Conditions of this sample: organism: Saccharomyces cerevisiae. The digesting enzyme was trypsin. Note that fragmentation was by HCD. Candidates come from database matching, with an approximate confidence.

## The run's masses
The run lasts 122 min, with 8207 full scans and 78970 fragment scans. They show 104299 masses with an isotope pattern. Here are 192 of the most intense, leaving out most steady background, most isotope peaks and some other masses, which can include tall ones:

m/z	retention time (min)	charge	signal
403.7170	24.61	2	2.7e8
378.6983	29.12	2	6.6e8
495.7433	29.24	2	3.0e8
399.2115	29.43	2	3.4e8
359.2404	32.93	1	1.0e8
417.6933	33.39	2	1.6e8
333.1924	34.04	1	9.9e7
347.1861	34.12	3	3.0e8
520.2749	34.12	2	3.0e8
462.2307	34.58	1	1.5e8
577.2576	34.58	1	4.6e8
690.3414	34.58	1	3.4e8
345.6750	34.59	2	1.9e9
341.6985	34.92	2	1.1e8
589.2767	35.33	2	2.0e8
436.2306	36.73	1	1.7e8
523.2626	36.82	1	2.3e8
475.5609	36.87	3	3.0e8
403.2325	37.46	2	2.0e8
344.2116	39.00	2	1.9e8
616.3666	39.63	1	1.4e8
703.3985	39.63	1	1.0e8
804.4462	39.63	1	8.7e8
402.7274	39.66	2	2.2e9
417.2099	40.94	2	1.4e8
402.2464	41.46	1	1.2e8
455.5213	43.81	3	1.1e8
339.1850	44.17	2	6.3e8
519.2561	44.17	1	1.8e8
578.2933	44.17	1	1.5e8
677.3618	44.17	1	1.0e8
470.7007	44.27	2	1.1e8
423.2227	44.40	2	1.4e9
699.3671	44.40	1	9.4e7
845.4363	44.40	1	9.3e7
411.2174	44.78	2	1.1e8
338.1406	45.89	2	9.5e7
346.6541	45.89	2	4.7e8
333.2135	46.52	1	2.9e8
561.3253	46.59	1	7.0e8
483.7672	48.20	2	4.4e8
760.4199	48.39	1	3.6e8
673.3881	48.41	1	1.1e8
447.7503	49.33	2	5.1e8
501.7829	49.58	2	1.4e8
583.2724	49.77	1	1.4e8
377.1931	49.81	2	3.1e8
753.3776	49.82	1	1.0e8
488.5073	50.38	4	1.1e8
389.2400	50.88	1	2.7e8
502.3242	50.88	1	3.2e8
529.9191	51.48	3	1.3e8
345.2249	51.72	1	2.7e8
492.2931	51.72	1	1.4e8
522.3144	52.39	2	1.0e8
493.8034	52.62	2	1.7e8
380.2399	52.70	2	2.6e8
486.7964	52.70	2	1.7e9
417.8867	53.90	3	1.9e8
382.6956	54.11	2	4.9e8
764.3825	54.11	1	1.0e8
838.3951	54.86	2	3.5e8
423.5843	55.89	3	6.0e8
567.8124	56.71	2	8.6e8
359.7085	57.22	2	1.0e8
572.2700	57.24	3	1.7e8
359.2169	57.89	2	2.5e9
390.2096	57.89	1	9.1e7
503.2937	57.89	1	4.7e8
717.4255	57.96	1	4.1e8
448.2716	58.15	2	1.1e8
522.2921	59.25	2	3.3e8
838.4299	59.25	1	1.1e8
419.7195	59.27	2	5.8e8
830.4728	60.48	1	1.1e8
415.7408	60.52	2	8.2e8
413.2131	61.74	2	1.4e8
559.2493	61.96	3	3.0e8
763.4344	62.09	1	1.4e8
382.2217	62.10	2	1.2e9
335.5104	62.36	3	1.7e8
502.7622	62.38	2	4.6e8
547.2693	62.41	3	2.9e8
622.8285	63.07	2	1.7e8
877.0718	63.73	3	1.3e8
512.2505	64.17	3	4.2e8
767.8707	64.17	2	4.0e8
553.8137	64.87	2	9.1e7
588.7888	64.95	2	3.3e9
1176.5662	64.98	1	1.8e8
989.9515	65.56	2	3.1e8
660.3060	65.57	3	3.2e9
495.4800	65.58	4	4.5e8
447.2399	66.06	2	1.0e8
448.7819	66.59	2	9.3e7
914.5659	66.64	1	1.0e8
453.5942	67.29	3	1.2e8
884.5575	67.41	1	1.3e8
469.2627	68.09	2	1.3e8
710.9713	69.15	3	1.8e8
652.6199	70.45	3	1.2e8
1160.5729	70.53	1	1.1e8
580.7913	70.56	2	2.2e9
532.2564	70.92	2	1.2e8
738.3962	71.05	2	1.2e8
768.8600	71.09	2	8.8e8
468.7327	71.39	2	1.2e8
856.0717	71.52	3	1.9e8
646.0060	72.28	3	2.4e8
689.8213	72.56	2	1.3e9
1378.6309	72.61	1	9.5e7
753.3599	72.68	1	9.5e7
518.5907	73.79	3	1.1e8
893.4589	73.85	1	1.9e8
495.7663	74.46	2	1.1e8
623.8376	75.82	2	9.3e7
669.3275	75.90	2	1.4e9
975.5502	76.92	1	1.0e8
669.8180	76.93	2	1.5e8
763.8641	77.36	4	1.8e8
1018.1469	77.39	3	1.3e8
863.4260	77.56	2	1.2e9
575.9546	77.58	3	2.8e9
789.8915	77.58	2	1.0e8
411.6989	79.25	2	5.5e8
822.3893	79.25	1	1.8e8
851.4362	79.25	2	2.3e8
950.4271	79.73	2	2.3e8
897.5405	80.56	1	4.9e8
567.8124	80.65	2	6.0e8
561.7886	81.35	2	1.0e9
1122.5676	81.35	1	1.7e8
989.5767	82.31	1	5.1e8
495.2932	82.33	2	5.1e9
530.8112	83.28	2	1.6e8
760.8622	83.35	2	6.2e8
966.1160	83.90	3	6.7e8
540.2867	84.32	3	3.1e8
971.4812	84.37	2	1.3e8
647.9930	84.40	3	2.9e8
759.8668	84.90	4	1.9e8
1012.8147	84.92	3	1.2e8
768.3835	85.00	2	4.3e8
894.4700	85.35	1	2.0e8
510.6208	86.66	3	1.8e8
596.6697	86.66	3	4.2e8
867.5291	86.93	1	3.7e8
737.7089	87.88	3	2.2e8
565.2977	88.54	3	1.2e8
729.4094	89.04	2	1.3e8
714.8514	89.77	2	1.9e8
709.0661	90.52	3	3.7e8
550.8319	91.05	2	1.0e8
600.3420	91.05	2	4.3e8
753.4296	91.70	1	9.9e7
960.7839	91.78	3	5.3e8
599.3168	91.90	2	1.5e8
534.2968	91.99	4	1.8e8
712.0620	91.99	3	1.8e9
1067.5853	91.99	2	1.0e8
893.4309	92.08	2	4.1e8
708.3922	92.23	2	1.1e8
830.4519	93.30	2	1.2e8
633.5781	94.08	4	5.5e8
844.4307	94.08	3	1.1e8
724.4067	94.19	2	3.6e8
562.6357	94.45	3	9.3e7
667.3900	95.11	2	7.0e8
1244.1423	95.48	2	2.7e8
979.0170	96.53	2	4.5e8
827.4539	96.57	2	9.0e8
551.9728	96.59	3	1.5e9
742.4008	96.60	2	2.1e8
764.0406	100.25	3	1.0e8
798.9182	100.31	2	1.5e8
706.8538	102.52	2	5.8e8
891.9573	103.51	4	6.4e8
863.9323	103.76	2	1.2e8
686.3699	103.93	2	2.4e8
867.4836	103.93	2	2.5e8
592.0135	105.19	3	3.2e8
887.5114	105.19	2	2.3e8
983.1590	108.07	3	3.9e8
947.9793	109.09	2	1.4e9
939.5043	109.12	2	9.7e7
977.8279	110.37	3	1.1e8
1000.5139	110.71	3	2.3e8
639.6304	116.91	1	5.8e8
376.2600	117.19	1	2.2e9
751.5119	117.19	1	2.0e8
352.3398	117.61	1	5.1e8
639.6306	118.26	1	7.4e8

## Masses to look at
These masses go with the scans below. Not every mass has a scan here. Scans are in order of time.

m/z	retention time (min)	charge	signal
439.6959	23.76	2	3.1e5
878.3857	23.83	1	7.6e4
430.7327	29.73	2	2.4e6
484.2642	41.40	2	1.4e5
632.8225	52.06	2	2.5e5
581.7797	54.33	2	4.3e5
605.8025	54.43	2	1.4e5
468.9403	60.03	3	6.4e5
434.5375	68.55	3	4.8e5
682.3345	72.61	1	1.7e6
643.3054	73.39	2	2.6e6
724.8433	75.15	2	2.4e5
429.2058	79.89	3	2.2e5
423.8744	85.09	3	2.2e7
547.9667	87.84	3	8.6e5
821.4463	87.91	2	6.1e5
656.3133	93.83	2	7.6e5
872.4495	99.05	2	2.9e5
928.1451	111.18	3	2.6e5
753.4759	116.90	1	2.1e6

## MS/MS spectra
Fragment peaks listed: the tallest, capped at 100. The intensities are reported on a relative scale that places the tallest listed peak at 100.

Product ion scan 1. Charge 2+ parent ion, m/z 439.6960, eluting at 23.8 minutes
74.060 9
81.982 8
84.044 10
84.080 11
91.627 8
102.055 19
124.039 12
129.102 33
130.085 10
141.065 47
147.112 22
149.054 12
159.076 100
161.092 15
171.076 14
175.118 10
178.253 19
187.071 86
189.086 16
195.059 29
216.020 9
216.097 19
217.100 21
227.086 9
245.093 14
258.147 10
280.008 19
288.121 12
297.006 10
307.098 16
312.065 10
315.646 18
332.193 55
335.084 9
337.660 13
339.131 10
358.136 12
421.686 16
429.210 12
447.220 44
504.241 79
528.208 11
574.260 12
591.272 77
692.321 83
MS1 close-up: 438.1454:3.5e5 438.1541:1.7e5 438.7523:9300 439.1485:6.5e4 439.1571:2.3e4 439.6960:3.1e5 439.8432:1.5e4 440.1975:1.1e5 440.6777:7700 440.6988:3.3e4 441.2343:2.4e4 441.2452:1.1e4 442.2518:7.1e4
Top candidate: GETSGN(deam)GQK - very high, 98%
Interpreted peaks:
159.076 a2
187.071 b2
692.321 y7
504.241 y5
591.272 y6
332.193 y3
447.220 y4
129.102 y1-H2O
147.112 y1
102.055 Imm-E
189.086 internal TS
161.092 internal TS-CO
171.076 internal TS-H2O
337.660 y7-H2O^2+
358.136 internal GN(deam)GQ
288.121 b3
429.210 y4-H2O
84.080 Imm-K-NH3
84.044 Imm-E-H2O
130.085 y1-NH3
258.147 y2-NH3
74.060 Imm-T

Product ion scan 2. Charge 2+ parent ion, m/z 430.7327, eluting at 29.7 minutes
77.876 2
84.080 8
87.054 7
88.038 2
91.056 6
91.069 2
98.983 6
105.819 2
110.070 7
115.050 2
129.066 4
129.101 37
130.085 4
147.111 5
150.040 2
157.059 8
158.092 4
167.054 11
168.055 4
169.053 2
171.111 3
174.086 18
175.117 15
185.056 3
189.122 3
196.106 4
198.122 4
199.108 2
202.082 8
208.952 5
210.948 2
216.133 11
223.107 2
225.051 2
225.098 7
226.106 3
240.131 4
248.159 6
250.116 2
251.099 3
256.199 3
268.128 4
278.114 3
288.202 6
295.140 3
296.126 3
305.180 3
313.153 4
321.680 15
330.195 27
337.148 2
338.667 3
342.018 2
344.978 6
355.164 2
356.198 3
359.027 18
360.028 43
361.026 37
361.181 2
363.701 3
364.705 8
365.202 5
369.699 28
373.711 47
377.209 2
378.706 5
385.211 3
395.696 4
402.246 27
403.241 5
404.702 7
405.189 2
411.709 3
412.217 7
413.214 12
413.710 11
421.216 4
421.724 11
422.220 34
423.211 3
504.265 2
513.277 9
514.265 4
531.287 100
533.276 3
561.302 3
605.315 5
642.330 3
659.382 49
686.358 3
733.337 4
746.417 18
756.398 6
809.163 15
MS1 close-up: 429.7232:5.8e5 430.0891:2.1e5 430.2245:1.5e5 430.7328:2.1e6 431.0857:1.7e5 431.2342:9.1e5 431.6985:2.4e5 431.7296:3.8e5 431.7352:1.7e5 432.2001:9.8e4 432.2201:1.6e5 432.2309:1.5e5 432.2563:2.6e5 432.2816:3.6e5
Top candidate: NSKENLR - very high, 99%
Interpreted peaks:
531.287 y4
659.382 y5
373.711 y6^2+
422.220 prec-NH3^2+
402.246 y3
330.195 y5^2+
746.417 y6
174.086 a2
175.117 y1
321.680 y5-NH3^2+
216.133 internal SK
421.724 prec-H2O^2+
513.277 y4-H2O
364.705 y6-H2O^2+
202.082 b2
84.080 Imm-K-NH3
87.054 a1
288.202 y2
198.122 internal SK-H2O
158.092 y1-NH3
514.265 y4-NH3
313.153 b3-NH3
185.056 b2-NH3

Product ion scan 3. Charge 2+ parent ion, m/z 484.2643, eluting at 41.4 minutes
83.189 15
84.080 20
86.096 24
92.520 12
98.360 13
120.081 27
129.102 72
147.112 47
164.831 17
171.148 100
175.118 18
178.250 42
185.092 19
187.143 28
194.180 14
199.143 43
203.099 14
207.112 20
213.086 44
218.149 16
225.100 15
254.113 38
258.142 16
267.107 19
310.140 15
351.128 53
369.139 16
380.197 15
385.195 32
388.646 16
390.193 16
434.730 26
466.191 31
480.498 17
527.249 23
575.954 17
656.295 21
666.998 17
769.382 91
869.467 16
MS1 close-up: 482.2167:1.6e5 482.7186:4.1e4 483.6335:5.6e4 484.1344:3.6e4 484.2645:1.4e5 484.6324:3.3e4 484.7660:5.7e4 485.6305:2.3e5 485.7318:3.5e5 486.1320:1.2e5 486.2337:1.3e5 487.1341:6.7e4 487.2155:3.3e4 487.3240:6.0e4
Top candidate: VVLEHENK - very high, 99%
Interpreted peaks:
171.148 a2
769.382 y6
129.102 y1-H2O
147.112 y1
199.143 b2
385.195 y6^2+
434.730 y7^2+
86.096 Imm-L/I
527.249 y4
656.295 y5
84.080 Imm-K-NH3
390.193 y3

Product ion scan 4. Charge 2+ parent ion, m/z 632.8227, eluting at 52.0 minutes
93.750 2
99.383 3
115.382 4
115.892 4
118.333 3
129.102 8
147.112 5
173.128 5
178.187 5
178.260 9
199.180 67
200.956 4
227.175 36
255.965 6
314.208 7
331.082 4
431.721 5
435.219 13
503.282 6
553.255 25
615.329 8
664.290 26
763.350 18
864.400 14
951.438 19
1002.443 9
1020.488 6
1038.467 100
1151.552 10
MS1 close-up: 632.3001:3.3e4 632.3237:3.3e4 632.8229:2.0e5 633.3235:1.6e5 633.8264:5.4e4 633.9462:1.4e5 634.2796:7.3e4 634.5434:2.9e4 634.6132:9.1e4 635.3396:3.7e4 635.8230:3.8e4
Top candidate: ILSSTVNDGSSGK - very high, 99%
Interpreted peaks:
1038.467 y11
199.180 a2
227.175 b2
664.290 y7
951.438 y10
763.350 y8
864.400 y9
435.219 y5
1151.552 y12
129.102 y1-H2O
314.208 b3
147.112 y1

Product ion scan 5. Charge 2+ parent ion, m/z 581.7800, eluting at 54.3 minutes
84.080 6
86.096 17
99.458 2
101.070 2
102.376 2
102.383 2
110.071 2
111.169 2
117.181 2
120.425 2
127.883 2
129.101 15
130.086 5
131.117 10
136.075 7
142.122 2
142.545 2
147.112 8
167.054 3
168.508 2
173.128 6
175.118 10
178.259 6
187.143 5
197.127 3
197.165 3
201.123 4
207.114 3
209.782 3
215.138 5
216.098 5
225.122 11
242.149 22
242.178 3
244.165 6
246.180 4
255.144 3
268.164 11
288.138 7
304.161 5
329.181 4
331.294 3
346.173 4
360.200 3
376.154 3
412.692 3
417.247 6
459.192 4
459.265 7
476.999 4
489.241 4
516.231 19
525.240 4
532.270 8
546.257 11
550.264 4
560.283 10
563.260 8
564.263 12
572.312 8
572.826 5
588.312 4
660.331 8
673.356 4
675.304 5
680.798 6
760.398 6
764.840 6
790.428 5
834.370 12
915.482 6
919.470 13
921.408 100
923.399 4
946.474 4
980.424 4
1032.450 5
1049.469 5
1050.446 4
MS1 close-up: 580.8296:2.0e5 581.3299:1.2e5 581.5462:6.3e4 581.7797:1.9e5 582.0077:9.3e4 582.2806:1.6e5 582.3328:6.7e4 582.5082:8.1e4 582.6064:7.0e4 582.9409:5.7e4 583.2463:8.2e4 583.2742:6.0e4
Top candidate: IQSC[+71.0371]QDLER - high, 90%
Interpreted peaks:
921.408 y7
242.149 b2
516.231 y8-H2O^2+
86.096 Imm-L/I
834.370 y6
225.122 b2-NH3
175.118 y1
660.331 y5
532.270 y4
417.247 y3
1032.450 y8-NH3
1049.469 y8
216.098 internal QS
304.161 y2
525.240 y8^2+
329.181 b3
101.070 Imm-Q

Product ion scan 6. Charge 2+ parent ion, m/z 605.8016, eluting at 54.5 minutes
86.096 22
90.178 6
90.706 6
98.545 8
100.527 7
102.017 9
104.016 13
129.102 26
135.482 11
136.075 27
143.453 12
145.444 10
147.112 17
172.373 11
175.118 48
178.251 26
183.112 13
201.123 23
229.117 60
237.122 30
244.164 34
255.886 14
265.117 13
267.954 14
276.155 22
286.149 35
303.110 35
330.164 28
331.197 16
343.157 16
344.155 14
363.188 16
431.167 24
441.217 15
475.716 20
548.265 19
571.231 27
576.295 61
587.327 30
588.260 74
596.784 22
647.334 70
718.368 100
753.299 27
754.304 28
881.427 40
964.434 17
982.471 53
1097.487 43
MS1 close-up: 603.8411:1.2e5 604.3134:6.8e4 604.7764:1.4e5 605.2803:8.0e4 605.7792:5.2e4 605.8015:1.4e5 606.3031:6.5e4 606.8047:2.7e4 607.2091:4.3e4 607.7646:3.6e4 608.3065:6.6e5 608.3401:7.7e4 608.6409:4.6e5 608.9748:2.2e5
Top candidate: LDTYAAGSTSPK - very high, 99%
Interpreted peaks:
718.368 y8
647.334 y7
576.295 y6
229.117 b2
982.471 y10
1097.487 y11
881.427 y9
244.164 y2
237.122 internal TY-CO
330.164 b3
136.075 Imm-Y
129.102 y1-H2O
201.123 a2
86.096 Imm-L/I
596.784 prec-H2O^2+
147.112 y1
331.197 y3
441.217 y9^2+
265.117 internal TY

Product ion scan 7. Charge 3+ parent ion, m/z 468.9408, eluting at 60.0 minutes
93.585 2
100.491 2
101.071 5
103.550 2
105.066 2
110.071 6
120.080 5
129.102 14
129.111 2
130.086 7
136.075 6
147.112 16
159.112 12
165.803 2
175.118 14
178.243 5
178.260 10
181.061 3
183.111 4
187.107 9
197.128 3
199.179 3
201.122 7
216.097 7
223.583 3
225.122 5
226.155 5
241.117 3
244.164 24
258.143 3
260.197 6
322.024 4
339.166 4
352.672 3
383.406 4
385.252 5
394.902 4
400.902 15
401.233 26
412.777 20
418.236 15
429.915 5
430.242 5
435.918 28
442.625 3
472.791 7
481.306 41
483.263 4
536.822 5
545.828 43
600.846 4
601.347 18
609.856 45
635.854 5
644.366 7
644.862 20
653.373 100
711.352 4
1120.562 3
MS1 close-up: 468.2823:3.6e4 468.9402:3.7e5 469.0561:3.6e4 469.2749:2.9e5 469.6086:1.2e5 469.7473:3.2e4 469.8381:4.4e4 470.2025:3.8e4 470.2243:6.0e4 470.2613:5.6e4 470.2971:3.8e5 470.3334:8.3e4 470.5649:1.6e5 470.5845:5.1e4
Top candidate: VSQEHGILRPIR - very high, 99%
Interpreted peaks:
653.373 y11^2+
609.856 y10^2+
545.828 y9^2+
481.306 y8^2+
435.918 y11^3+
644.862 y11-NH3^2+
412.777 y7^2+
601.347 y10-NH3^2+
175.118 y1
159.112 a2
187.107 b2
472.791 y8-NH3^2+
216.097 internal SQ
644.366 y11-H2O^2+
110.071 Imm-H
385.252 y3
536.822 y9-H2O^2+
101.071 Imm-Q
600.846 y10-H2O^2+

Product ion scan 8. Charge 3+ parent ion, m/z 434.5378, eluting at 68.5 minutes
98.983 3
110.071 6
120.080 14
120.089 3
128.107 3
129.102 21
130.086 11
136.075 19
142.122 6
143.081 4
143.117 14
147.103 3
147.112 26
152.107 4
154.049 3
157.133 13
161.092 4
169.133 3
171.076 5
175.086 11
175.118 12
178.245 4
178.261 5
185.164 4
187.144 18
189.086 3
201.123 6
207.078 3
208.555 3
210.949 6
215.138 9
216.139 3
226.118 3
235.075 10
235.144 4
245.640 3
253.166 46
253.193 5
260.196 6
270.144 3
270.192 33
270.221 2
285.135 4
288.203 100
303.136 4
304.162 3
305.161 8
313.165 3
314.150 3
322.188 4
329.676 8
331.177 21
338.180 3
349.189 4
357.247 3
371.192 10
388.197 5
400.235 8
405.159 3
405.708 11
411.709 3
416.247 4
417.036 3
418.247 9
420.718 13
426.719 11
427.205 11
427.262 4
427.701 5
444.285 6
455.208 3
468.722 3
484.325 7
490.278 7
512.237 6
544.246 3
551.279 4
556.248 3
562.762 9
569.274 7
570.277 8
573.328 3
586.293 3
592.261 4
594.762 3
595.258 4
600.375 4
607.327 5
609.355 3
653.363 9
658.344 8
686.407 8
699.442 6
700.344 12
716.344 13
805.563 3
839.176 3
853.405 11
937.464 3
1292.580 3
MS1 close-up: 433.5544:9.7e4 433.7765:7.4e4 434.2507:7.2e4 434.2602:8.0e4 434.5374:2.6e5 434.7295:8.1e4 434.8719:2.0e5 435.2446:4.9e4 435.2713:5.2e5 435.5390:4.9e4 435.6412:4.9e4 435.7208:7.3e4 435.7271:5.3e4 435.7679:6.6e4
Top candidate: LTSM(ox)HFYGW(ox)K - low, 45% or ITSM(ox)HFYGW(ox)K - low, 45%
Interpreted peaks, taking the likeliest candidate:
147.112 y1
331.177 y2-H2O
129.102 y1-H2O
136.075 Imm-Y
187.144 a2
120.080 Imm-F
716.344 y5
130.086 y1-NH3
427.205 y6^2+
853.405 y6
215.138 b2
562.762 y9-CH4SO^2+
569.274 y4
512.237 y8-CH4SO^2+
110.071 Imm-H
388.197 y3-H2O
349.189 y2
544.246 y8^2+
594.762 y9^2+

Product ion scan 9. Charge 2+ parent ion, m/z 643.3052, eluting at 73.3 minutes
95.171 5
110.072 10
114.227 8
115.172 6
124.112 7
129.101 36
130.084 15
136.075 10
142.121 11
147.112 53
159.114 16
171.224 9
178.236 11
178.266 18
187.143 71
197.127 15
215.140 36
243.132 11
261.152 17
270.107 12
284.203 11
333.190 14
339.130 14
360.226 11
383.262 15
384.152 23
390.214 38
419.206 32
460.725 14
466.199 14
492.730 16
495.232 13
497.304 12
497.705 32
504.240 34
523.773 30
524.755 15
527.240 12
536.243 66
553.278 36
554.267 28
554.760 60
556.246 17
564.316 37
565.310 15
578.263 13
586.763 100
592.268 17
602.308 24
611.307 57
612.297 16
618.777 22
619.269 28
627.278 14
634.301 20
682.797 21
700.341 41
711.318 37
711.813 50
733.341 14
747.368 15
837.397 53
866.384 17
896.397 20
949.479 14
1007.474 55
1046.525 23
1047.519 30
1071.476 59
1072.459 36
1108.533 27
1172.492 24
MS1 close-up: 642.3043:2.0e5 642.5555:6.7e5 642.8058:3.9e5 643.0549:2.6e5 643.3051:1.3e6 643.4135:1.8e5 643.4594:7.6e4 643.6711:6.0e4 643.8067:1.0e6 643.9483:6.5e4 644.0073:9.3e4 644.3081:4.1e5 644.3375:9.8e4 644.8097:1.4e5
Top candidate: LTSM(ox)HFYGWK - low, 50% or ITSM(ox)HFYGWK - low, 50%
Interpreted peaks, taking the likeliest candidate:
586.763 y9^2+
187.143 a2
536.243 y8^2+
1071.476 y8
611.307 prec-CH4SO^2+
1007.474 y8-CH4SO
837.397 y6
147.112 y1
700.341 y5
390.214 y3
129.101 y1-H2O
553.278 y4
215.140 b2
504.240 y8-CH4SO^2+
419.206 y6^2+
634.301 prec-H2O^2+
896.397 b7
492.730 y7^2+
197.127 b2-H2O
130.084 y1-NH3
733.341 b6
333.190 y2
460.725 y7-CH4SO^2+
527.240 y8-H2O^2+
136.075 Imm-Y
110.072 Imm-H

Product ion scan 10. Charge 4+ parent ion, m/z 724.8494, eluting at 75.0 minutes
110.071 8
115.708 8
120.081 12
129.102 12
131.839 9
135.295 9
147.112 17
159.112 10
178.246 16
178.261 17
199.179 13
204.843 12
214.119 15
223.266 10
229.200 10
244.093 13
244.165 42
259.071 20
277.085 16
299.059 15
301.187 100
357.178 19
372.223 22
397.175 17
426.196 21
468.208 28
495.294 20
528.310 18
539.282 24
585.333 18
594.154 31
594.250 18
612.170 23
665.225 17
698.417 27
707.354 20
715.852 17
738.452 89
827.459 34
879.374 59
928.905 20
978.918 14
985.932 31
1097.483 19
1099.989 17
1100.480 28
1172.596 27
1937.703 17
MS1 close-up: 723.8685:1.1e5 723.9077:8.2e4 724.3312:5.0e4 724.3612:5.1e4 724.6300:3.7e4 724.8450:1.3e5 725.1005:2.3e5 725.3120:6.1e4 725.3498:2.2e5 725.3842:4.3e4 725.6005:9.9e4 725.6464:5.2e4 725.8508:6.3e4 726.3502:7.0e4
Top candidate: NHKEEMSQLTGQN(deam)SGDVNVEINVAPGK - low, 50% or N(deam)HKEEMSQLTGQNSGDVNVEINVAPGK - very low, 25% or NHKEEMSQLTGQ(deam)NSGDVNVEINVAPGK - very low, 5%
Interpreted peaks, taking the likeliest candidate:
301.187 y3
879.374 b16^2+
827.459 y8
985.932 b18^2+
698.417 y7
372.223 y4
928.905 b17^2+
357.178 internal EIN
585.333 y6
1099.989 b20^2+
147.112 y1
129.102 y1-H2O
110.071 Imm-H

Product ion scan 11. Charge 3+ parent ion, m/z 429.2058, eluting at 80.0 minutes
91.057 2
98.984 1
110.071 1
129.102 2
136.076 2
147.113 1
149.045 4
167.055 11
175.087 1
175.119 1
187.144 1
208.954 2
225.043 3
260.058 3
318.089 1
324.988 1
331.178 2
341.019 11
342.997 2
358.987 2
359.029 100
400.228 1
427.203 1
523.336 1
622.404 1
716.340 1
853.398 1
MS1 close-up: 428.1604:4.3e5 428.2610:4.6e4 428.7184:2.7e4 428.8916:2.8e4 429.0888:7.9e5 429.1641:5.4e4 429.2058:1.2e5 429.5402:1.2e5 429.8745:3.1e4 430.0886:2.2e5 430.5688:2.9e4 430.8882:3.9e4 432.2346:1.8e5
Top candidate: LTSMHFYGW(ox)K - very low, 20% or ITSMHFYGW(ox)K - very low, 20%
Interpreted peaks, taking the likeliest candidate:
331.178 y2-H2O
129.102 y1-H2O
136.076 Imm-Y
110.071 Imm-H
716.340 y5
427.203 y6^2+
853.398 y6
147.113 y1
187.144 a2

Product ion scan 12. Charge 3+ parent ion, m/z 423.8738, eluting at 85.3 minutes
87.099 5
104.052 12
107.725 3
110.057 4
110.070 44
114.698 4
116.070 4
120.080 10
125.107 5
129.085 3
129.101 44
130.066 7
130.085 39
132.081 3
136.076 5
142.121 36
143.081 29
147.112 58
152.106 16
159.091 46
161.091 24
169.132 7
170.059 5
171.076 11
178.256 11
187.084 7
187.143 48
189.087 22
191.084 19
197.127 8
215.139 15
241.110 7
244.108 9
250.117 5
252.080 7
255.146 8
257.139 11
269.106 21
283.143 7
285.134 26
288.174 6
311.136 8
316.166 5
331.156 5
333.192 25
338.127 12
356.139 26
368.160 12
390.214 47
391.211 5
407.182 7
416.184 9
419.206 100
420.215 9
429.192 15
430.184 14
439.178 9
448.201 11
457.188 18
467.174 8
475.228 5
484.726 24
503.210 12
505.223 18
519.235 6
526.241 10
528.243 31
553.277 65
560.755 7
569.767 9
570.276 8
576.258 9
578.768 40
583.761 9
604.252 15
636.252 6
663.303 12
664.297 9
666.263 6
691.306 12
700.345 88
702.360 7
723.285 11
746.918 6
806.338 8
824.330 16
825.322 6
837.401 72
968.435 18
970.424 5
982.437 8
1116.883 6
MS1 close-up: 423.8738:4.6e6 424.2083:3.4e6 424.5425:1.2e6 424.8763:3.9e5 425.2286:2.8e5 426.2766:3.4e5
Top candidate: LTSMHFYGWK - low, 50% or ITSMHFYGWK - low, 50%
Interpreted peaks, taking the likeliest candidate:
419.206 y6^2+
700.345 y5
837.401 y6
553.277 y4
147.112 y1
187.143 a2
390.214 y3
159.091 Imm-W
110.070 Imm-H
129.101 y1-H2O
578.768 y9^2+
130.085 y1-NH3
528.243 y8^2+
285.134 internal HF
356.139 internal SMH
333.192 y2
161.091 internal TS-CO
484.726 y7^2+
189.087 internal TS
269.106 internal MH
505.223 internal HFYG
968.435 y7
457.188 internal TSMH
215.139 b2
368.160 internal FYG
338.127 internal SMH-H2O
503.210 internal SMHF
104.052 Imm-M
257.139 internal HF-CO
171.076 internal TS-H2O
448.201 internal HFY
120.080 Imm-F
569.767 y9-H2O^2+
244.108 internal GW
570.276 b5
311.136 internal FY
197.127 b2-H2O
241.110 internal MH-CO
283.143 internal FY-CO
519.235 y8-H2O^2+
316.166 y2-NH3
136.076 Imm-Y

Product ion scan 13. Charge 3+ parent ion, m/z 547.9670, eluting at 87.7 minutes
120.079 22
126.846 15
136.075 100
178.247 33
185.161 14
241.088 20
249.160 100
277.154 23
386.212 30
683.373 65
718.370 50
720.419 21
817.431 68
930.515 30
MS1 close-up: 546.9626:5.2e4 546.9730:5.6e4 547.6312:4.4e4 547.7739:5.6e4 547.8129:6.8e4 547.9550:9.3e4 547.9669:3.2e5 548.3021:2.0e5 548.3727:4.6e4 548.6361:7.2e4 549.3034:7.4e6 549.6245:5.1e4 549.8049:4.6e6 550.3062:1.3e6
Top candidate: YLLANHLVANFPNR - high, 90%
Interpreted peaks:
249.160 a2
136.075 Imm-Y
817.431 y7
683.373 y12^2+
930.515 y8
386.212 y3
277.154 b2
120.079 Imm-F

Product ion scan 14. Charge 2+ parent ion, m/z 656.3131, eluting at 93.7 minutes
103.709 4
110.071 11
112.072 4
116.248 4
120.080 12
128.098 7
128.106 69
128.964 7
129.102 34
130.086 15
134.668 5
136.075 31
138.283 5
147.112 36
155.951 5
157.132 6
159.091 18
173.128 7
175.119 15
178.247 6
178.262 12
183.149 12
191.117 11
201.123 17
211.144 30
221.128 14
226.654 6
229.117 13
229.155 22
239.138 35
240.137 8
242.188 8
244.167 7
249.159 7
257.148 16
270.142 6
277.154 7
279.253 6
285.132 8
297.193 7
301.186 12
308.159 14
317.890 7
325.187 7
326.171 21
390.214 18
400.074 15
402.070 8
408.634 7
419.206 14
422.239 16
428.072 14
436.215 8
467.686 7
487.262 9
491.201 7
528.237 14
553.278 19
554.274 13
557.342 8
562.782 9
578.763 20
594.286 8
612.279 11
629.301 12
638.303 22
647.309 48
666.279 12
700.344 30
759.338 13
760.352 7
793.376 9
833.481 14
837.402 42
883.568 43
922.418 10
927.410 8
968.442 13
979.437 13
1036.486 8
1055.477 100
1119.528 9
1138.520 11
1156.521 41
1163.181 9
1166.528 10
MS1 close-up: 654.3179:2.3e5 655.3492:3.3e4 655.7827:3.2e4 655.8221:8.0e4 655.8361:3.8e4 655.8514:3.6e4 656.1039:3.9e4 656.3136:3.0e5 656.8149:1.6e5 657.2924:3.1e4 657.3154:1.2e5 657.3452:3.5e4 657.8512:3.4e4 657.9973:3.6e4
Top candidate: (ac)-LTSMHFYGWK - low, 40% or (ac)-ITSMHFYGWK - low, 40%
Interpreted peaks, taking the likeliest candidate:
1055.477 y8
128.106 a1
647.309 prec-H2O^2+
837.402 y6
1156.521 y9
147.112 y1
239.138 b2-H2O
129.102 y1-H2O
136.075 Imm-Y
700.344 y5
229.155 a2
326.171 b3-H2O
578.763 y9^2+
553.278 y4
390.214 y3
159.091 Imm-W
257.148 b2
130.086 y1-NH3
419.206 y6^2+
528.237 y8^2+
979.437 b8
968.442 y7
759.338 b6
120.080 Imm-F
110.071 Imm-H
612.279 b5
1138.520 y9-H2O
922.418 b7
285.132 internal HF

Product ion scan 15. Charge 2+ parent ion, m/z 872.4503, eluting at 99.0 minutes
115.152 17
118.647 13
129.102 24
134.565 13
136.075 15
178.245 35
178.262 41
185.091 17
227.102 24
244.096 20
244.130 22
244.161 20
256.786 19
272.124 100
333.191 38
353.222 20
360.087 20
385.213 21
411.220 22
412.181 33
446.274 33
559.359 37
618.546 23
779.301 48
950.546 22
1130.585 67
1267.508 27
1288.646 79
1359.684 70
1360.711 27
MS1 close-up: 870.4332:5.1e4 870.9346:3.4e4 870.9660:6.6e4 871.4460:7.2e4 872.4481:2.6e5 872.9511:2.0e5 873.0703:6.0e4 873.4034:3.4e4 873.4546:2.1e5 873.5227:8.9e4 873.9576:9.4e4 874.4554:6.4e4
Top candidate: GDVLASAGDDGQVLLWK - high, 90%
Interpreted peaks:
272.124 b3
1288.646 y12
1359.684 y13
1130.585 y10
333.191 y2
559.359 y4
446.274 y3
129.102 y1-H2O
244.130 a3

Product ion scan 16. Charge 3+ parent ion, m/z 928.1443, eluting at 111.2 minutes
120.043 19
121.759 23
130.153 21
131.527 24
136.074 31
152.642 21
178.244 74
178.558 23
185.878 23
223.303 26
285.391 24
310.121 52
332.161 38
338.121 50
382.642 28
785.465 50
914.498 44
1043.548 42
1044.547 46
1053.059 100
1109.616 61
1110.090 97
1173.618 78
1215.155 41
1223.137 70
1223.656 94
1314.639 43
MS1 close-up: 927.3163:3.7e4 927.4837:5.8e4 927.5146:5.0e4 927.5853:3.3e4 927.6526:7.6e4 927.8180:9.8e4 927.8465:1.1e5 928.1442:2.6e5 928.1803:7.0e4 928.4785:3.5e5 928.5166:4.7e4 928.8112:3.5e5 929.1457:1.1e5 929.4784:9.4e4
Top candidate: none found

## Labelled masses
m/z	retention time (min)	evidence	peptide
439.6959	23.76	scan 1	GETSGN(deam)GQK
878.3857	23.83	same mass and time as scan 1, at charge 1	GETSGN(deam)GQK
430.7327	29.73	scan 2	NSKENLR
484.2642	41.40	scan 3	VVLEHENK
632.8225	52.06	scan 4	ILSSTVNDGSSGK
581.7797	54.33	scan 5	IQSC[+71.0371]QDLER
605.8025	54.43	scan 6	LDTYAAGSTSPK
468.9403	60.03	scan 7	VSQEHGILRPIR
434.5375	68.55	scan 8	LTSM(ox)HFYGW(ox)K (I or L uncertain)
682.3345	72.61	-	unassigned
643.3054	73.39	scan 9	LTSM(ox)HFYGWK (I or L uncertain)
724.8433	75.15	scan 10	NHKEEMSQLTGQN(deam)SGDVNVEINVAPGK (site uncertain)
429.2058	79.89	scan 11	LTSMHFYGW(ox)K (only a guess)
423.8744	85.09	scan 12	LTSMHFYGWK (I or L uncertain)
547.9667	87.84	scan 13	YLLANHLVANFPNR
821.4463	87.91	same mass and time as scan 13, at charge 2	YLLANHLVANFPNR
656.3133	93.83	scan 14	(ac)-LTSMHFYGWK (I or L uncertain)
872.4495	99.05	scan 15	GDVLASAGDDGQVLLWK
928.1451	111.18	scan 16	unassigned
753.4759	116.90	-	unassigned